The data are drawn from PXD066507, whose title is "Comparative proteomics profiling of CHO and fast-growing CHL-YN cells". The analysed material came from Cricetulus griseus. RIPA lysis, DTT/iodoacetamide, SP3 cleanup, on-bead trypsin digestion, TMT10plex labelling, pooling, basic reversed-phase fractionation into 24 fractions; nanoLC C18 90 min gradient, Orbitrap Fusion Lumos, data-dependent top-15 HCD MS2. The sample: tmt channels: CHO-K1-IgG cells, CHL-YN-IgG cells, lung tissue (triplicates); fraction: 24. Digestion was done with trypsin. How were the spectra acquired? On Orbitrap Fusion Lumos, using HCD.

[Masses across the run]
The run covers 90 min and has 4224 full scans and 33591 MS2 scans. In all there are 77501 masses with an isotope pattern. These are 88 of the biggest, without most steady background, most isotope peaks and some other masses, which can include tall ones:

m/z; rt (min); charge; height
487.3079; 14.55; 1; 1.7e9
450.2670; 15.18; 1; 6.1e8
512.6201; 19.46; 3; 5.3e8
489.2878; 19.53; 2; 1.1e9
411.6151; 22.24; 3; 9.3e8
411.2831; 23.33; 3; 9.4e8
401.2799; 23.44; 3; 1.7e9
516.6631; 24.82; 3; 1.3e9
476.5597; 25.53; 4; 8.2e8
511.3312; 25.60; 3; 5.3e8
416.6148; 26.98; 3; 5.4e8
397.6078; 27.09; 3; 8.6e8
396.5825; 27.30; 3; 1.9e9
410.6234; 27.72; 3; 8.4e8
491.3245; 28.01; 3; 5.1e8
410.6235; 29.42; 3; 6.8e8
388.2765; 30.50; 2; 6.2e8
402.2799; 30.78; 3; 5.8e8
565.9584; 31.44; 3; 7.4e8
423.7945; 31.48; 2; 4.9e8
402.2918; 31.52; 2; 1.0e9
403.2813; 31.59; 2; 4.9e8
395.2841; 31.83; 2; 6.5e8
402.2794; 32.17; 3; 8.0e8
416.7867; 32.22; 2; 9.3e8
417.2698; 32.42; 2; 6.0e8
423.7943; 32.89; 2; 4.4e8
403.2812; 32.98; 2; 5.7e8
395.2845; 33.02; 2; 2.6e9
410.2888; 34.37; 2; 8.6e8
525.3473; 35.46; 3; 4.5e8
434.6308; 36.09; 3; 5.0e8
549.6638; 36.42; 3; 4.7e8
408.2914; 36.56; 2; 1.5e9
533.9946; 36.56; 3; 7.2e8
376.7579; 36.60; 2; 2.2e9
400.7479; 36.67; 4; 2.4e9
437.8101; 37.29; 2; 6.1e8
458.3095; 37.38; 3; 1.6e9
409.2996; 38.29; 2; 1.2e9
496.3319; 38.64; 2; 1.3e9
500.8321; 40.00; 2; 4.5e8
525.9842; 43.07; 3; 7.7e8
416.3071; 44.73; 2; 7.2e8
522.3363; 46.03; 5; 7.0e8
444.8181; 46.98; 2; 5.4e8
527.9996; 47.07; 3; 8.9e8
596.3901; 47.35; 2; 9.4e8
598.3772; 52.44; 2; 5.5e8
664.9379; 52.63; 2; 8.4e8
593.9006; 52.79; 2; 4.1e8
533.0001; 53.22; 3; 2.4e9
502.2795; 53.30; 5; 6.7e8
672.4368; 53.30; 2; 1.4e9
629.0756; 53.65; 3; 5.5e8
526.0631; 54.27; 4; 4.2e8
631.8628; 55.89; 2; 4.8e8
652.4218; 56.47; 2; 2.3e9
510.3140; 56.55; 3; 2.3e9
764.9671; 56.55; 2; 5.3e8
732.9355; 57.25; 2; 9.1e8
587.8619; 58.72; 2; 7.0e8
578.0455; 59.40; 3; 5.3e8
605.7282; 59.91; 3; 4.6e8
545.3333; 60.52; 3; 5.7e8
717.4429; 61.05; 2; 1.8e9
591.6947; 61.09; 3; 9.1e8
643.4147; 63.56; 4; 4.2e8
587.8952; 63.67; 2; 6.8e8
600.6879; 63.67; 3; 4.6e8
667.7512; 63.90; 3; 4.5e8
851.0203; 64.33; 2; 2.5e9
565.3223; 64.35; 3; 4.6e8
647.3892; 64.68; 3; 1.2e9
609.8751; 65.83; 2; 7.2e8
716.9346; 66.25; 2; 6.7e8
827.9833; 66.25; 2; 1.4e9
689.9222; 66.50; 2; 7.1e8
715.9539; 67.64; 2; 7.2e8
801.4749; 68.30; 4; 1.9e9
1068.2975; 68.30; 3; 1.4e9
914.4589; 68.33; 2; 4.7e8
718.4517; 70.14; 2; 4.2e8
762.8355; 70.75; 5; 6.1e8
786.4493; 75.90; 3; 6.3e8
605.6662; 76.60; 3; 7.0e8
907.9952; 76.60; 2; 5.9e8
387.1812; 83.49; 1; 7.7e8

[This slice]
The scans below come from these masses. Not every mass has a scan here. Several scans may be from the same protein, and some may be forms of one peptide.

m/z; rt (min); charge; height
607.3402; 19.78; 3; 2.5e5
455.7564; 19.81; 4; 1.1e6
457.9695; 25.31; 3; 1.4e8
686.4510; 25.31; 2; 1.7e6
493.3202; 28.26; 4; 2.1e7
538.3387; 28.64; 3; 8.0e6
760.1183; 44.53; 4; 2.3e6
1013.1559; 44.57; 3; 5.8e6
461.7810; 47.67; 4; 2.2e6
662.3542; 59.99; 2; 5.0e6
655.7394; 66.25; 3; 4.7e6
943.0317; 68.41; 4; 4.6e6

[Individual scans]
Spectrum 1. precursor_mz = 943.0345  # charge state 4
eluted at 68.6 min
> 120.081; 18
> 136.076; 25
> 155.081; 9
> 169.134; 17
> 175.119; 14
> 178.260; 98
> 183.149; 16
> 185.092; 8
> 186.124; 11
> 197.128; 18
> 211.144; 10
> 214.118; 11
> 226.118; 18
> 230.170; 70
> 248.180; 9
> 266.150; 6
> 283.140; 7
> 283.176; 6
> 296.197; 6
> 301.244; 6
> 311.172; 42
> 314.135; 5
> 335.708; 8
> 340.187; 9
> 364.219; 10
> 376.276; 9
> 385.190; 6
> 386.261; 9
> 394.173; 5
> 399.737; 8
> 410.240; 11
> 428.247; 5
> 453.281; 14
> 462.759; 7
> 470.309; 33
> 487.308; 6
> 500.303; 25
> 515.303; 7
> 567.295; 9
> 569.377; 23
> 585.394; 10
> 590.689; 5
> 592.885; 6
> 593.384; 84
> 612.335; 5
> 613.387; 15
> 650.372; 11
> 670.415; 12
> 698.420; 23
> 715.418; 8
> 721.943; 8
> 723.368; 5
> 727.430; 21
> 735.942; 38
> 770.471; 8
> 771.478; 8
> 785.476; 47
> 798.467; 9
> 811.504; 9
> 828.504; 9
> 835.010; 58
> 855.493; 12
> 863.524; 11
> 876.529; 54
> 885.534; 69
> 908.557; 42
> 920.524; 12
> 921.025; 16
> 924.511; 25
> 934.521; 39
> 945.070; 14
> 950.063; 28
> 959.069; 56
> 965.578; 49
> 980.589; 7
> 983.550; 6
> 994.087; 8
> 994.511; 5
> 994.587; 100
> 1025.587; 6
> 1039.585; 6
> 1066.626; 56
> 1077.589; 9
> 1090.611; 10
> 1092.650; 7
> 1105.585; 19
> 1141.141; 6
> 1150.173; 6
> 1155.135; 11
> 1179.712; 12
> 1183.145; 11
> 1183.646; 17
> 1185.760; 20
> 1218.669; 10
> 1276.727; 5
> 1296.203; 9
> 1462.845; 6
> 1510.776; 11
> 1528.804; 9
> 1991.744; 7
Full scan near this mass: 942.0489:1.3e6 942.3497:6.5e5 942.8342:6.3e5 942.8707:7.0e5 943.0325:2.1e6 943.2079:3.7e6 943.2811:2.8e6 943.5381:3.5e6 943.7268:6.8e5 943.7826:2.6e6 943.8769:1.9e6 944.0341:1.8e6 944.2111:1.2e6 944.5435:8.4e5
Possible peptides:
* (+229.16)-GVNIGGAGSYIYEK(+229.16)PLTEGPQITGPIEVPVVR (prob. 0.99)
Source protein: Cysteine-rich protein 1 (H671_5g13726, A0A061I022)
Interpreted peaks: 175.119 (y1), 470.309 (y4), 569.377 (y5), 698.420 (y6), 811.504 (y7), 908.557 (y8), 965.578 (y9), 1066.626 (y10), 1179.712 (y11), 1090.611 (y29³⁺), 386.261 (b2), 500.303 (b3), 613.387 (b4), 670.415 (b5), 727.430 (b6), 798.467 (b7), 855.493 (b8), 1105.585 (b10), 1218.669 (b11), 1510.776 (b13), 934.521 (b14²⁺), 1039.585 (b16²⁺), 1183.145 (b19²⁺), 453.281 (y4-NH3), 924.511 (b9-H2O), 585.394 (a4), 770.471 (a7), 1077.589 (a10), 283.140 (internal GPQ), 296.197 (internal VPV), 340.187 (internal PIE), 650.372 (internal YEK(+229.16)), 136.076 (immonium Y), 230.170 (intact tag), 1183.646 (b19²⁺+i)

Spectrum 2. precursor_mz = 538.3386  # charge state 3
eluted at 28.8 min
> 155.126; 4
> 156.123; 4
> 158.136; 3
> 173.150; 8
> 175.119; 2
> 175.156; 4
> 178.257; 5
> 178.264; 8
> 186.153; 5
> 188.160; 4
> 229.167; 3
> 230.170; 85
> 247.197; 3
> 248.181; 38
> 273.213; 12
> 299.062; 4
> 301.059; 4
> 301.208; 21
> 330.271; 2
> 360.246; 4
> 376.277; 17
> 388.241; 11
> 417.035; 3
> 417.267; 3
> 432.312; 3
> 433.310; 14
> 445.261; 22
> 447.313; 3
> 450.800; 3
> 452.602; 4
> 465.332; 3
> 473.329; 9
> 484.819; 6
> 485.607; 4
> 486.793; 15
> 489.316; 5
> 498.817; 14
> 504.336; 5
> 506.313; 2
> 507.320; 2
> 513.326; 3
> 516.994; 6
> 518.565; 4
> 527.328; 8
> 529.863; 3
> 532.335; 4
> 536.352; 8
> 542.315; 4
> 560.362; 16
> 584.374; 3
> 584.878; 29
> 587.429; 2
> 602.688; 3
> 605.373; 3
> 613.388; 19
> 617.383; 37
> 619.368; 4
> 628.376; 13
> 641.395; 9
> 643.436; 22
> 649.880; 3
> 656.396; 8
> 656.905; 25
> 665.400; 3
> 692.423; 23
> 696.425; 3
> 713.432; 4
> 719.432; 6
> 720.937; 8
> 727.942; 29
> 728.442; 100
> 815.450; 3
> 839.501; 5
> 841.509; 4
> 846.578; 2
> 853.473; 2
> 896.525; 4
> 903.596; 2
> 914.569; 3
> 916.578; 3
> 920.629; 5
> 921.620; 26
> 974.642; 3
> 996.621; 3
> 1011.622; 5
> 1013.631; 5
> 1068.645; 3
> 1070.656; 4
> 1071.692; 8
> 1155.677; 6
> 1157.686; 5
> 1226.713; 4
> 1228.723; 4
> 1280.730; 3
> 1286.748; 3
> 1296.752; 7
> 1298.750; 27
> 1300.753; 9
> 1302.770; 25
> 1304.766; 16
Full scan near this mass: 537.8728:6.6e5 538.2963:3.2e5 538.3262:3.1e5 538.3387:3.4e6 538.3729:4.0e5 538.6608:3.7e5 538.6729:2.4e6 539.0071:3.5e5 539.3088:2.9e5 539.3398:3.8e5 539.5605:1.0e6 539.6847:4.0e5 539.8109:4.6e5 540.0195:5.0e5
Possible peptides:
* (+229.16)-ASGPPK(+229.16)GPSK(+229.16) (prob. 0.99)
Source protein: Cysteine-rich protein 1 (H671_5g13726, A0A061I022)
Interpreted peaks: 376.277 (y1), 560.362 (y3), 617.383 (y4), 974.642 (y5), 1071.692 (y6), 536.352 (y6²⁺), 584.878 (y7²⁺), 613.388 (y8²⁺), 656.905 (y9²⁺), 301.208 (b1), 388.241 (b2), 445.261 (b3), 542.315 (b4), 996.621 (b6), 498.817 (b6²⁺), 527.328 (b7²⁺), 619.368 (b9²⁺), 273.213 (a1), 360.246 (a2), 417.267 (a3), 532.335 (prec-H2O³⁺), 696.425 (internal PK(+229.16)GPS), 230.170 (intact tag)

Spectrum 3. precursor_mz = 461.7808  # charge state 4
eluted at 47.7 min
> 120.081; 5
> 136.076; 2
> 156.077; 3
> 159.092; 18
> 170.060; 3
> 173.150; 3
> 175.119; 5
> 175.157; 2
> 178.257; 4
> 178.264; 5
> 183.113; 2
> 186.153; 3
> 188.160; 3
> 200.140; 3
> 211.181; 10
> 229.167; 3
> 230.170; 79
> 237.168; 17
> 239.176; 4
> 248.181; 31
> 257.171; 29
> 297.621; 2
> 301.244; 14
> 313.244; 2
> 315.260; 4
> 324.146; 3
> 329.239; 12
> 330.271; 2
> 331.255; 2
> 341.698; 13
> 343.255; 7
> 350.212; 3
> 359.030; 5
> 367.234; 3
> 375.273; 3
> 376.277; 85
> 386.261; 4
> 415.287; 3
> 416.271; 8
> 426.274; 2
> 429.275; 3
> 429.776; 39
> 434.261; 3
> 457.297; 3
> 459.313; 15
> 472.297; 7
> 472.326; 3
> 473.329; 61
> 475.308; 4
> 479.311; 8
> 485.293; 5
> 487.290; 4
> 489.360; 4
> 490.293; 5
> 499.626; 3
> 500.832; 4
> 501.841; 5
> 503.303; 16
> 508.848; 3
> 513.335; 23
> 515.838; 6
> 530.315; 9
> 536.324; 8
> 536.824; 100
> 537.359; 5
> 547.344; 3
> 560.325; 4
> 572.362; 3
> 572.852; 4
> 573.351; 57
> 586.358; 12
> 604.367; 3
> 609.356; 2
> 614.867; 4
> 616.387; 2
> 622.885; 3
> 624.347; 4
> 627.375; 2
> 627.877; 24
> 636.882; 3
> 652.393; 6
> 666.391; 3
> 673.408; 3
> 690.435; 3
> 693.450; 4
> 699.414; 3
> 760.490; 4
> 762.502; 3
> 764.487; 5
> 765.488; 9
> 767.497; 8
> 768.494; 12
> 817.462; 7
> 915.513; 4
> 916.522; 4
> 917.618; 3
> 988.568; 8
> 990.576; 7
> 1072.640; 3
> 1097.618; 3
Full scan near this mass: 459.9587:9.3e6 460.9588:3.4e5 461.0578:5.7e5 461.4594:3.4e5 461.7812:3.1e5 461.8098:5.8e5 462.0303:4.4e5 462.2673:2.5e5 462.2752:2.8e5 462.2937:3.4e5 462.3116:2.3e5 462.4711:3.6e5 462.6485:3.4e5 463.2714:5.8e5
Possible peptides:
* (+229.16)-VSSLGK(+229.16)DWHK(+229.16) (prob. 0.99)
Source protein: Cysteine-rich protein 1 (H671_5g13726, A0A061I022)
Interpreted peaks: 376.277 (y1), 513.335 (y2), 257.171 (y2²⁺), 699.414 (y3), 350.212 (y3²⁺), 586.358 (y5²⁺), 614.867 (y6²⁺), 329.239 (b1), 416.271 (b2), 503.303 (b3), 616.387 (b4), 673.408 (b5), 515.838 (b6²⁺), 573.351 (b7²⁺), 666.391 (b8²⁺), 341.698 (y3-NH3²⁺), 485.293 (b3-H2O), 301.244 (a1), 475.308 (a3), 530.315 (internal GK(+229.16)D), 159.092 (immonium W), 230.170 (intact tag)

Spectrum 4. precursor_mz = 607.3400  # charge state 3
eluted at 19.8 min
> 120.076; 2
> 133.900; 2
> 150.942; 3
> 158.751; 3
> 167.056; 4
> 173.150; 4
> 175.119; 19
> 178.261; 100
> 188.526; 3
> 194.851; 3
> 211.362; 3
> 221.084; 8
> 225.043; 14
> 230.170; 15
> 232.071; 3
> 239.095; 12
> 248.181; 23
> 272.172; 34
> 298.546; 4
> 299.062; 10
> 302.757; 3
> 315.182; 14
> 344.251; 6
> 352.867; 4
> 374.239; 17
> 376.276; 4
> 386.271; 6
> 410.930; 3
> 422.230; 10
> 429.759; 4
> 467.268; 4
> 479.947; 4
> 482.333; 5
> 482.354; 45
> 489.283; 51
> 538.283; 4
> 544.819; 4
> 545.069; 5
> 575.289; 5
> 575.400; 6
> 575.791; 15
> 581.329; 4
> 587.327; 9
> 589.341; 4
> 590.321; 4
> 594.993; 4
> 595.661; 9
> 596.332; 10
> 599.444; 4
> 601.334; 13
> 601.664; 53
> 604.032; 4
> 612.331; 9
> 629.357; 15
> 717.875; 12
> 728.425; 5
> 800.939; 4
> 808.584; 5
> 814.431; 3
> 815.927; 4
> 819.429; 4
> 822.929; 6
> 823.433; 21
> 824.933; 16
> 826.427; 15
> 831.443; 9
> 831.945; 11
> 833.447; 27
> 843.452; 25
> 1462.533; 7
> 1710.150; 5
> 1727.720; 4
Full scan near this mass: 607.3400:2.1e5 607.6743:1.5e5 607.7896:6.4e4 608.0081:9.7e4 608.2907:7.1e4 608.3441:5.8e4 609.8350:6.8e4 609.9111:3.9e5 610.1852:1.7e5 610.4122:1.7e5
Possible peptides:
* (+229.16)-RQDVDTESQK(+229.16)R (prob. 0.99)
Source protein: Zinc finger CCCH domain-containing protein 13 isoform X1 (Zc3h13, A0A8C2M6R7)
Interpreted peaks: 175.119 (y1), 374.239 (y4²⁺), 489.283 (y6²⁺), 596.332 (y8²⁺), 717.875 (y10²⁺), 386.271 (b1), 629.357 (b3), 315.182 (b3²⁺), 728.425 (b4), 843.452 (b5), 422.230 (b5²⁺), 538.283 (y7-NH3²⁺), 587.327 (y8-H2O²⁺), 612.331 (b3-NH3), 826.427 (b5-NH3), 601.334 (prec-H2O³⁺), 601.664 (prec-NH3³⁺), 230.170 (intact tag)

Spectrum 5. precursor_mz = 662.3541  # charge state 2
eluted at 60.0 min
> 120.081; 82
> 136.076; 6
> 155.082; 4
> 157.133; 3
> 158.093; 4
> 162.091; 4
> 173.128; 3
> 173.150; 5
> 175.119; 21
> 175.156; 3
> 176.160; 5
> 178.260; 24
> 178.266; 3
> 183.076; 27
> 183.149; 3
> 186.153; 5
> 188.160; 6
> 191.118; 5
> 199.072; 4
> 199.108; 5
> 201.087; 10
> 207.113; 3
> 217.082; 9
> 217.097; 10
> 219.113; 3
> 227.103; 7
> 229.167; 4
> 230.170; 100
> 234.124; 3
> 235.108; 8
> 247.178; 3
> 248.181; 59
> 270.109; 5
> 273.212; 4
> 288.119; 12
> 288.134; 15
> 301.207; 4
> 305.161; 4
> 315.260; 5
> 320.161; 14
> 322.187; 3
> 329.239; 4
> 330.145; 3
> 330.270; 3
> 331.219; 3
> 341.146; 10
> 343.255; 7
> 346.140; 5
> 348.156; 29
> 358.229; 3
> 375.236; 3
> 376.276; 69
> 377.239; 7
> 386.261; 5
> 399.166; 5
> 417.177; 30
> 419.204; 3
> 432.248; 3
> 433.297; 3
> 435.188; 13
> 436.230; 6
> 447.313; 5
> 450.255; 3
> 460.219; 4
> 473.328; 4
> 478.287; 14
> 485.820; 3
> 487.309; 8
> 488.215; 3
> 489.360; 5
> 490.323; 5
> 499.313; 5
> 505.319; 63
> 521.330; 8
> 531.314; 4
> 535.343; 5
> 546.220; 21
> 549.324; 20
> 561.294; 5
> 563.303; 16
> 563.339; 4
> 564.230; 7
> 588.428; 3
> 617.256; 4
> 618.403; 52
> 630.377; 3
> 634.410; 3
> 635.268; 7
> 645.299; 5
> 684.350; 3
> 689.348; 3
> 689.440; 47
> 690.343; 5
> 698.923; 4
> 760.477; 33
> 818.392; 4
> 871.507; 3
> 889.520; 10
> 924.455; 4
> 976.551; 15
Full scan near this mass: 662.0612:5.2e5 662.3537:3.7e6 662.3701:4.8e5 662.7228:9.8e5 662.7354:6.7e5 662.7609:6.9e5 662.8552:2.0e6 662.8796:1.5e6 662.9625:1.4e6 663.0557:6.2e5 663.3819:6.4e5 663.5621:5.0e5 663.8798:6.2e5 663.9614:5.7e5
Possible peptides:
* (+42.01)-SAFSEAALEK(+229.16) (prob. 0.99)
Source protein: Regulation of nuclear pre-mRNA domain-containing protein (Rprd1a, A0A9J7J987)
Interpreted peaks: 376.276 (y1), 505.319 (y2), 618.403 (y3), 689.440 (y4), 760.477 (y5), 889.520 (y6), 976.551 (y7), 201.087 (b2), 348.156 (b3), 435.188 (b4), 564.230 (b5), 635.268 (b6), 487.309 (y2-H2O), 871.507 (y6-H2O), 183.076 (b2-H2O), 330.145 (b3-H2O), 417.177 (b4-H2O), 546.220 (b5-H2O), 617.256 (b6-H2O), 320.161 (a3), 191.118 (internal AF-CO), 199.072 (internal SE-H2O), 207.113 (internal FS-CO), 217.082 (internal SE), 217.097 (internal FS-H2O), 219.113 (internal AF), 235.108 (internal FS), 270.109 (internal SEA-H2O), 288.119 (internal SEA), 120.081 (immonium F), 230.170 (intact tag)

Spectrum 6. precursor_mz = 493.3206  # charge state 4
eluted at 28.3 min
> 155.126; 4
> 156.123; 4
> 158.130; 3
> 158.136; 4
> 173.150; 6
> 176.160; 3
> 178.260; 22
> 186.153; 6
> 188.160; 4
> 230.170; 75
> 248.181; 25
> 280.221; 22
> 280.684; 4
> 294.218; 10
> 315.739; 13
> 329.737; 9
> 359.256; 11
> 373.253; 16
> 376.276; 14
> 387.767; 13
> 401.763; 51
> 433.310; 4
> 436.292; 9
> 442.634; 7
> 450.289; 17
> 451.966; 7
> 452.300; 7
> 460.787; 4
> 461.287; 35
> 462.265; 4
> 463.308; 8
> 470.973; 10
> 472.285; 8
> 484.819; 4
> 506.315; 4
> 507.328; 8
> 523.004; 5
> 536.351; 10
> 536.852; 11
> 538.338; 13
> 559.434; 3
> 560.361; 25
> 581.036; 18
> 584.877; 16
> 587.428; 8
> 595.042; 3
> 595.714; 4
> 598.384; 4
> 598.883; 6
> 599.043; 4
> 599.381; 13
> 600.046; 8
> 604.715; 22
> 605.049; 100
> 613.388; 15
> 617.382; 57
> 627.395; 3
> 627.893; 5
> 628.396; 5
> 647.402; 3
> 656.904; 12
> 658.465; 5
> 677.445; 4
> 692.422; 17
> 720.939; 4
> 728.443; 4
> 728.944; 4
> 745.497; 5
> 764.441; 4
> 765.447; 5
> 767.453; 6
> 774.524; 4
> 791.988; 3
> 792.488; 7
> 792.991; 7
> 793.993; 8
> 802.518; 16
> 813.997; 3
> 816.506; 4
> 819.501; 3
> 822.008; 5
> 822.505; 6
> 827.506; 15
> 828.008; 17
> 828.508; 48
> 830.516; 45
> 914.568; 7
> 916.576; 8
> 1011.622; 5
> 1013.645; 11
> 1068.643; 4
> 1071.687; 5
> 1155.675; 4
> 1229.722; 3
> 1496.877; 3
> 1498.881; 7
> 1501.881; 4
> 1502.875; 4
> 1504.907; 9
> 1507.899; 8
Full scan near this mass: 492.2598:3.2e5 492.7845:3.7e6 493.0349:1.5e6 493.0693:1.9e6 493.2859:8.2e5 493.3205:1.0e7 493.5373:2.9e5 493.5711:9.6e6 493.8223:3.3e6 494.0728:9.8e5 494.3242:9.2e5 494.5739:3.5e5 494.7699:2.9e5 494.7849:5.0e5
Compared with scan 2, the neutral mass is about 357.26 Da heavier. Shared peaks include that scan's y1, y3, y4, y6, y6²⁺, y7²⁺, y8²⁺ and y9²⁺. Shifted by that mass, divided by the ion's charge: that scan's b1 to 658.465 (b2 here), b2 to 745.497 (b3 here), b3 to 802.518 (b4 here), b6²⁺ to 677.445 (b7²⁺ here).
Possible peptides:
* (+229.16)-K(+229.16)ASGPPK(+229.16)GPSK(+229.16) (prob. 0.99)
Source protein: Cysteine-rich protein 1 (H671_5g13726, A0A061I022)
Interpreted peaks: 376.276 (y1), 463.308 (y2), 560.361 (y3), 280.684 (y3²⁺), 617.382 (y4), 1071.687 (y6), 536.351 (y6²⁺), 584.877 (y7²⁺), 613.388 (y8²⁺), 656.904 (y9²⁺), 692.422 (y10²⁺), 587.428 (b1), 294.218 (b1²⁺), 658.465 (b2), 329.737 (b2²⁺), 745.497 (b3), 373.253 (b3²⁺), 802.518 (b4), 401.763 (b4²⁺), 450.289 (b5²⁺), 677.445 (b7²⁺), 451.966 (b7³⁺), 470.973 (b8³⁺), 559.434 (a1), 774.524 (a4), 230.170 (intact tag), 452.300 (b7³⁺+i), 536.852 (y6²⁺+i)

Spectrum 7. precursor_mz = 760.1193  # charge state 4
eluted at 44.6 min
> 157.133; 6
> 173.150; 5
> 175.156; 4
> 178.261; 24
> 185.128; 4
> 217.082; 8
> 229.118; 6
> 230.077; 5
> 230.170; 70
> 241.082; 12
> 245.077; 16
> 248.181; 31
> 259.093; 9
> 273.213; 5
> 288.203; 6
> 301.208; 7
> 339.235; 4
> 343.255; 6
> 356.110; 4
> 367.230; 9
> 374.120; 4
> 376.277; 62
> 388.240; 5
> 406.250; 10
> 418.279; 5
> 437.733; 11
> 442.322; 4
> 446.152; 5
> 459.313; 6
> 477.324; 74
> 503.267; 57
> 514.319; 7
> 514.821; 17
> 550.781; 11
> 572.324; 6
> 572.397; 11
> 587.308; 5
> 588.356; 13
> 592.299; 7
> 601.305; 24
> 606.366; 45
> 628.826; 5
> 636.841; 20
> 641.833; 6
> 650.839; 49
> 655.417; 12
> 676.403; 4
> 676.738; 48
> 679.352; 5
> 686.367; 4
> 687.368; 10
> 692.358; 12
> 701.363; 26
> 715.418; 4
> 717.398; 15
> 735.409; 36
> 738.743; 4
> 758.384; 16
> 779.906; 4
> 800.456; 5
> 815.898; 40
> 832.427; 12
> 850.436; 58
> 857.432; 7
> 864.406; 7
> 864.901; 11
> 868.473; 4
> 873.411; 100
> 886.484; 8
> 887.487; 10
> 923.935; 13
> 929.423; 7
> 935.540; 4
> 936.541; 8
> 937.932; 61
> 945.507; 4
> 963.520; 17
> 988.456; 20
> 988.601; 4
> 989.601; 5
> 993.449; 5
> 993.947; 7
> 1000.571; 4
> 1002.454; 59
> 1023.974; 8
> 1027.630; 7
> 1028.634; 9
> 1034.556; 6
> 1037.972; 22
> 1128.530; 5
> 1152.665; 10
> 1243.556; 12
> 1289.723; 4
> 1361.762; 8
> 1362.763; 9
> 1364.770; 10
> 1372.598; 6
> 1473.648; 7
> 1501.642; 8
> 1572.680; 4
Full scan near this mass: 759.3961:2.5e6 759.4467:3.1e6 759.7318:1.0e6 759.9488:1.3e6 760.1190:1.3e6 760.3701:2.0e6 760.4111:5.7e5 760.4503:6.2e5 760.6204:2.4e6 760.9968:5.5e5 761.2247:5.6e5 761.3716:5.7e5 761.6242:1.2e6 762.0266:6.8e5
Possible peptides:
* (+229.16)-ASN(+0.98)GSARPETVTNDDEEALDEETK(+229.16) (prob. 0.99)
Source protein: RNA-binding protein 25 (I79_012288, G3HNF0)
Interpreted peaks: 376.277 (y1), 477.324 (y2), 606.366 (y3), 735.409 (y4), 850.436 (y5), 963.520 (y6), 1034.556 (y7), 301.208 (b1), 388.240 (b2), 503.267 (b3), 437.733 (b7²⁺), 550.781 (b9²⁺), 601.305 (b10²⁺), 650.839 (b11²⁺), 701.363 (b12²⁺), 758.384 (b13²⁺), 815.898 (b14²⁺), 873.411 (b15²⁺), 937.932 (b16²⁺), 1002.454 (b17²⁺), 1037.972 (b18²⁺), 459.313 (y2-H2O), 588.356 (y3-H2O), 717.398 (y4-H2O), 832.427 (y5-H2O), 945.507 (y6-H2O), 857.432 (b7-NH3), 592.299 (b10-H2O²⁺), 641.833 (b11-H2O²⁺), 692.358 (b12-H2O²⁺), 864.406 (b15-H2O²⁺), 864.901 (b15-NH3²⁺), 929.423 (b16-NH3²⁺), 993.449 (b17-H2O²⁺), 993.947 (b17-NH3²⁺), 273.213 (a1), 157.133 (internal AL-CO), 185.128 (internal AL), 217.082 (internal DE-CO), 229.118 (internal LD), 230.077 (internal ND), 241.082 (internal EE-H2O), 245.077 (internal DE), 259.093 (internal EE), 356.110 (internal DEE-H2O), 374.120 (internal DEE), 446.152 (internal TNDD), 230.170 (intact tag)

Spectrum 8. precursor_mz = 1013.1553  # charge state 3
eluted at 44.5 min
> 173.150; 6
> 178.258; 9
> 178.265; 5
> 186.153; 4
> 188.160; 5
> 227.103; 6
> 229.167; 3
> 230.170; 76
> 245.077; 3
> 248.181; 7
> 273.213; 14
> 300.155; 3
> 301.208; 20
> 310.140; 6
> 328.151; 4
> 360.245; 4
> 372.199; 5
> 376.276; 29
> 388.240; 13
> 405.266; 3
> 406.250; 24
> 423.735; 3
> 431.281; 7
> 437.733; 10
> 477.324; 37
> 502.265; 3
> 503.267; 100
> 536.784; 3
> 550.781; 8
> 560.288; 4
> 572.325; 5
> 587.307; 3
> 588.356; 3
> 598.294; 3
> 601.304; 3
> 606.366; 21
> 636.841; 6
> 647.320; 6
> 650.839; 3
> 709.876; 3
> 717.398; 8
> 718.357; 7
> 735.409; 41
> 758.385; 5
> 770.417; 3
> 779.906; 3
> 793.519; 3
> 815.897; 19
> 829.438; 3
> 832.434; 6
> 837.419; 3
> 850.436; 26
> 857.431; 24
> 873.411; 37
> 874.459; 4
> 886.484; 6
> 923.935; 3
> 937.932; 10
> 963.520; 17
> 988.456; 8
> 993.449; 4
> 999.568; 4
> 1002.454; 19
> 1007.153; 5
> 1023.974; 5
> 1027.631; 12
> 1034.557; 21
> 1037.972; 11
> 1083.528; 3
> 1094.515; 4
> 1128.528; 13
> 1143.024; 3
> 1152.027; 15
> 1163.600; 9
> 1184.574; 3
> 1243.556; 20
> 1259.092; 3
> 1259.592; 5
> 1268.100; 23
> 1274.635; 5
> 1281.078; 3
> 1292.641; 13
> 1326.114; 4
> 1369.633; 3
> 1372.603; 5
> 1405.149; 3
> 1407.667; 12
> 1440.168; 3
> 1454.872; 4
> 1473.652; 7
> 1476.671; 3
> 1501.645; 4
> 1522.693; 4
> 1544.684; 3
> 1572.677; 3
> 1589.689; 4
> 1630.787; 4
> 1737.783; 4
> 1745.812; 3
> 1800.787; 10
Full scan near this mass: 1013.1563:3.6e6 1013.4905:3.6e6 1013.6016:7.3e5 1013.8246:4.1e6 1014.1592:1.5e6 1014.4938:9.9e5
The same neutral mass as scan 7, at another charge and at about the same time. Shared peaks include scan 7's b18²⁺, y1, y2, y3, y4, y5, y6 and y7.
Possible peptides:
* (+229.16)-ASN(+0.98)GSARPETVTNDDEEALDEETK(+229.16) (prob. 0.99)
Source protein: RNA-binding protein 25 (I79_012288, G3HNF0)
Interpreted peaks: 376.276 (y1), 477.324 (y2), 606.366 (y3), 735.409 (y4), 850.436 (y5), 963.520 (y6), 1034.557 (y7), 1163.600 (y8), 1292.641 (y9), 1407.667 (y10), 1522.693 (y11), 1737.783 (y13), 1268.100 (y21²⁺), 301.208 (b1), 388.240 (b2), 503.267 (b3), 560.288 (b4), 647.320 (b5), 718.357 (b6), 874.459 (b7), 437.733 (b7²⁺), 550.781 (b9²⁺), 601.304 (b10²⁺), 650.839 (b11²⁺), 758.385 (b13²⁺), 1630.787 (b14), 815.897 (b14²⁺), 1745.812 (b15), 873.411 (b15²⁺), 937.932 (b16²⁺), 1002.454 (b17²⁺), 1037.972 (b18²⁺), 1094.515 (b19²⁺), 1152.027 (b20²⁺), 1281.078 (b22²⁺), 588.356 (y3-H2O), 717.398 (y4-H2O), 1274.635 (y9-H2O), 1259.092 (y21-H2O²⁺), 1259.592 (y21-NH3²⁺), 857.431 (b7-NH3), 1083.528 (b9-NH3), 1184.574 (b10-NH3), 993.449 (b17-H2O²⁺), 1143.024 (b20-H2O²⁺), 273.213 (a1), 360.245 (a2), 1007.153 (prec-H2O³⁺), 227.103 (internal PE), 245.077 (internal DE), 300.155 (internal ALD), 310.140 (internal PET-H2O), 328.151 (internal PET), 372.199 (internal GSAR), 230.170 (intact tag)

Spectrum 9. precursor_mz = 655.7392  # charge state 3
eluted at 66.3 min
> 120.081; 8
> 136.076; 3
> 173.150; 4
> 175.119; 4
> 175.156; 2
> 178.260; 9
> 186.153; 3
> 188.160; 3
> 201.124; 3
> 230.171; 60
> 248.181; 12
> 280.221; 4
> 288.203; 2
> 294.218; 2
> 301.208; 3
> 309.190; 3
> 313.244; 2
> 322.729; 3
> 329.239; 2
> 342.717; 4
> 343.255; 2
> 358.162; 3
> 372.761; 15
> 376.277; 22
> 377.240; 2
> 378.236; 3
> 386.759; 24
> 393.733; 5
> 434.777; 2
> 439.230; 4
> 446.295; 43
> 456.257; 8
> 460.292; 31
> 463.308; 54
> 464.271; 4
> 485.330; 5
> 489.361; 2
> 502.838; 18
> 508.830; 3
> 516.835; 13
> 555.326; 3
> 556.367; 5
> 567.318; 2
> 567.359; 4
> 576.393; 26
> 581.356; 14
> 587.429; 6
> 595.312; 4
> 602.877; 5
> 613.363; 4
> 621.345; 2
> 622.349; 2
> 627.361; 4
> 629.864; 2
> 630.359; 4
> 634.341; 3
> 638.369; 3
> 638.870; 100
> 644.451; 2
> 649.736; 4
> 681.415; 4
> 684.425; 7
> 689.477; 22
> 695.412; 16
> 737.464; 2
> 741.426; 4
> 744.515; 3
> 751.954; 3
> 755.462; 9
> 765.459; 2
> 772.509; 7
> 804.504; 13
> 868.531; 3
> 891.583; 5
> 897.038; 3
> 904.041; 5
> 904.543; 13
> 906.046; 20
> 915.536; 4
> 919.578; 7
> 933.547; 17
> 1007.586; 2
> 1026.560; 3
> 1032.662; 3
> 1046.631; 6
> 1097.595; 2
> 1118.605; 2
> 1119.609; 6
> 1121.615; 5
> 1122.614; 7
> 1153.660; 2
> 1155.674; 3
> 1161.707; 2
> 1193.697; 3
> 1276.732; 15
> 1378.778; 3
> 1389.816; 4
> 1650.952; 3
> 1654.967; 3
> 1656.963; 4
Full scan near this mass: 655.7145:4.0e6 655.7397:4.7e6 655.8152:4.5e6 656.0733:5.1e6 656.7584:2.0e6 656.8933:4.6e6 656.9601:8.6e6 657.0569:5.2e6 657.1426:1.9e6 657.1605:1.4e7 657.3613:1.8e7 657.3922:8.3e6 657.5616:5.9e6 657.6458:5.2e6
Possible peptides:
* (+229.16)-K(+229.16)GQFIEDLISK(+229.16) (prob. 0.99)
Source protein: Activating signal cointegrator 1 (Trip4, A0A8C2MQU1)
Interpreted peaks: 376.277 (y1), 463.308 (y2), 576.393 (y3), 689.477 (y4), 804.504 (y5), 933.547 (y6), 1046.631 (y7), 1193.697 (y8), 1378.778 (y10), 587.429 (b1), 294.218 (b1²⁺), 644.451 (b2), 322.729 (b2²⁺), 772.509 (b3), 386.759 (b3²⁺), 919.578 (b4), 460.292 (b4²⁺), 1032.662 (b5), 516.835 (b5²⁺), 1161.707 (b6), 581.356 (b6²⁺), 1276.732 (b7), 638.870 (b7²⁺), 1389.816 (b8), 695.412 (b8²⁺), 751.954 (b9²⁺), 915.536 (y6-H2O), 629.864 (b7-H2O²⁺), 630.359 (b7-NH3²⁺), 744.515 (a3), 891.583 (a4), 649.736 (prec-H2O³⁺), 201.124 (internal IS), 358.162 (internal IED), 120.081 (immonium F), 230.171 (intact tag)

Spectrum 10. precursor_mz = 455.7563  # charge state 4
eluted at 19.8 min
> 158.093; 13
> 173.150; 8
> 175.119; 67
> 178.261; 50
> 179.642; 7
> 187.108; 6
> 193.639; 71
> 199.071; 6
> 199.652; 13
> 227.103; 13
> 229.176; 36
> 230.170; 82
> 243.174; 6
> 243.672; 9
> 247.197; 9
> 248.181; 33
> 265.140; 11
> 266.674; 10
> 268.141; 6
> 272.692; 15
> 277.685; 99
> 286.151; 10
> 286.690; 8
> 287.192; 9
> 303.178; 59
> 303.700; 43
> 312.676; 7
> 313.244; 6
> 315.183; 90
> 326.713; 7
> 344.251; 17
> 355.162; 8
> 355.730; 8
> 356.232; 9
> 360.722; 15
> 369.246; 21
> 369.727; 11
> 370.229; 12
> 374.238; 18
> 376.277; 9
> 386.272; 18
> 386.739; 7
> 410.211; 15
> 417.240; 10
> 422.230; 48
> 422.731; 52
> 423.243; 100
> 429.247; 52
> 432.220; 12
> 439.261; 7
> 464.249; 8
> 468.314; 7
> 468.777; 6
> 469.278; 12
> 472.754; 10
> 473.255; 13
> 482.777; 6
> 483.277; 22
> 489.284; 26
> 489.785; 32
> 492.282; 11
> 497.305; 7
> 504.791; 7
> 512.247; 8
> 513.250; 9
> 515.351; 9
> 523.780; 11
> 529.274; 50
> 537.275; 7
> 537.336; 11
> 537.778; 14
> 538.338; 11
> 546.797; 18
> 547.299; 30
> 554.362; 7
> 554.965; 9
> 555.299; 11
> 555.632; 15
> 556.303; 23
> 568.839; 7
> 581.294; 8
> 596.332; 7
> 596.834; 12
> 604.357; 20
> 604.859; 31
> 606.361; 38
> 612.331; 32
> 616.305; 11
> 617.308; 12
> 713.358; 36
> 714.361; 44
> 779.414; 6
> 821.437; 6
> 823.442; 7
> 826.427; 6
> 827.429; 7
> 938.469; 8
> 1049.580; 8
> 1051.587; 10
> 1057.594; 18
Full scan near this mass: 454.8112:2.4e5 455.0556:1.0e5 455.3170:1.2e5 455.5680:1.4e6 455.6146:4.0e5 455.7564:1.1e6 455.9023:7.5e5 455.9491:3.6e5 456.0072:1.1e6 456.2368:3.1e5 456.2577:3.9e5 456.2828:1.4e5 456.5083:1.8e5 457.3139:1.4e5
The same neutral mass as scan 4, in a different charge state and at about the same time. The peaks in common include scan 4's b1, b3²⁺, b5²⁺, y1, y4²⁺, y6²⁺ and y8²⁺.
Possible peptides:
* (+229.16)-RQDVDTESQK(+229.16)R (prob. 0.99)
Source protein: Zinc finger CCCH domain-containing protein 13 isoform X1 (Zc3h13, A0A8C2M6R7)
Interpreted peaks: 175.119 (y1), 374.238 (y4²⁺), 489.284 (y6²⁺), 546.797 (y7²⁺), 596.332 (y8²⁺), 386.272 (b1), 193.639 (b1²⁺), 315.183 (b3²⁺), 422.230 (b5²⁺), 472.754 (b6²⁺), 537.275 (b7²⁺), 158.093 (y1-NH3), 515.351 (y2-NH3), 497.305 (b2-NH3), 612.331 (b3-NH3), 826.427 (b5-NH3), 230.170 (intact tag), 489.785 (y6²⁺+i)

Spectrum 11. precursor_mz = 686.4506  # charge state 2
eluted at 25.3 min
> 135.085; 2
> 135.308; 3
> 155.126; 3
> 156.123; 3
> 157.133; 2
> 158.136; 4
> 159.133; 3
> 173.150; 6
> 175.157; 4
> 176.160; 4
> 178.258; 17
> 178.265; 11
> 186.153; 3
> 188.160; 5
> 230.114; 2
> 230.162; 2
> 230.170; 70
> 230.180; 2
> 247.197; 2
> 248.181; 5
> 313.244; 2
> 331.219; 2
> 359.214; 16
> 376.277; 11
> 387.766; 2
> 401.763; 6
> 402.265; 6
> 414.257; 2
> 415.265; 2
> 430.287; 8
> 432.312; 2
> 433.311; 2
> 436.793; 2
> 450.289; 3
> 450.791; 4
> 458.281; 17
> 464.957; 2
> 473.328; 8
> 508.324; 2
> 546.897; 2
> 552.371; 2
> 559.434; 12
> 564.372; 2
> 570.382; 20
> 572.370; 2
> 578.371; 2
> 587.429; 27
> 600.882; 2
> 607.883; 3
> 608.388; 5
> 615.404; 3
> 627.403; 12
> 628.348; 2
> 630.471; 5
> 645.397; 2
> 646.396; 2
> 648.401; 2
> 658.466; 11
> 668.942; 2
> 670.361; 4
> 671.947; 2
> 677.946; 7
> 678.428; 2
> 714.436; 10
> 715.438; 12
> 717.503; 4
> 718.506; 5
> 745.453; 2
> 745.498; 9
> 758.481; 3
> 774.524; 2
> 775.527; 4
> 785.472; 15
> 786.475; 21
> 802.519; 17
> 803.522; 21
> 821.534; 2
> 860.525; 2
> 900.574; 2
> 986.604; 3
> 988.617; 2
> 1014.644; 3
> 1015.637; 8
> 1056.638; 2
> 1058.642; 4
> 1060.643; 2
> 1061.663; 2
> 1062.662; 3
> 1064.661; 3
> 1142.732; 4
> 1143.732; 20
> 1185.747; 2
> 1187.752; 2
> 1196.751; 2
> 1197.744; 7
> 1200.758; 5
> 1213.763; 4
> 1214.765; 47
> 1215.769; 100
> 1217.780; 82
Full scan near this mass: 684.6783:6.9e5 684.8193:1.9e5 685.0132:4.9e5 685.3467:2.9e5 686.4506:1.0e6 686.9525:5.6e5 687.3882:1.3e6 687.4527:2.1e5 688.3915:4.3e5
Against scan 6, this peptide measures about 598.37 Da lighter. Recurring here: scan 6's b1, b2, b3, b4, b4²⁺, b5²⁺ and y1. Shifted by that mass: scan 6's y6 to 473.328 (y2 here).
Possible peptides:
* (+229.16)-K(+229.16)ASGPPK(+229.16) (prob. 0.99)
Source protein: Cysteine-rich protein 1 (H671_5g13726, A0A061I022)
Interpreted peaks: 376.277 (y1), 473.328 (y2), 570.382 (y3), 627.403 (y4), 714.436 (y5), 785.472 (y6), 587.429 (b1), 658.466 (b2), 745.498 (b3), 802.519 (b4), 401.763 (b4²⁺), 450.289 (b5²⁺), 552.371 (y3-H2O), 559.434 (a1), 630.471 (a2), 717.503 (a3), 774.524 (a4), 230.170 (intact tag)

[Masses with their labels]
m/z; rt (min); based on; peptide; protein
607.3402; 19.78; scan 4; (+229.16)-RQDVDTESQK(+229.16)R; Zc3h13
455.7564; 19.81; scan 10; (+229.16)-RQDVDTESQK(+229.16)R; Zc3h13
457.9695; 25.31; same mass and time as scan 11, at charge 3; (+229.16)-K(+229.16)ASGPPK(+229.16); Cysteine-rich protein 1 (A0A061I022)
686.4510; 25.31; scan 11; (+229.16)-K(+229.16)ASGPPK(+229.16); Cysteine-rich protein 1 (A0A061I022)
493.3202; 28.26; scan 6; (+229.16)-K(+229.16)ASGPPK(+229.16)GPSK(+229.16); Cysteine-rich protein 1 (A0A061I022)
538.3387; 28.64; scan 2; (+229.16)-ASGPPK(+229.16)GPSK(+229.16); Cysteine-rich protein 1 (A0A061I022)
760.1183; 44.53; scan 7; (+229.16)-ASN(+0.98)GSARPETVTNDDEEALDEETK(+229.16); RNA-binding protein 25 (G3HNF0)
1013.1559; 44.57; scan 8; (+229.16)-ASN(+0.98)GSARPETVTNDDEEALDEETK(+229.16); RNA-binding protein 25 (G3HNF0)
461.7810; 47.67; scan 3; (+229.16)-VSSLGK(+229.16)DWHK(+229.16); Cysteine-rich protein 1 (A0A061I022)
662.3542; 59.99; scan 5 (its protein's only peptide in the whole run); (+42.01)-SAFSEAALEK(+229.16); Rprd1a (rests on one peptide)
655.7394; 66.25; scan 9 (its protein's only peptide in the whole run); (+229.16)-K(+229.16)GQFIEDLISK(+229.16); Trip4 (rests on one peptide)
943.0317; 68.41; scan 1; (+229.16)-GVNIGGAGSYIYEK(+229.16)PLTEGPQITGPIEVPVVR; Cysteine-rich protein 1 (A0A061I022)

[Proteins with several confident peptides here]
- Scans 1, 2, 3, 6 and 11: 5 peptides of Cysteine-rich protein 1 (H671_5g13726, A0A061I022). These scans cover residues 22-31, 70-101 and 106-116 of its 291 residues.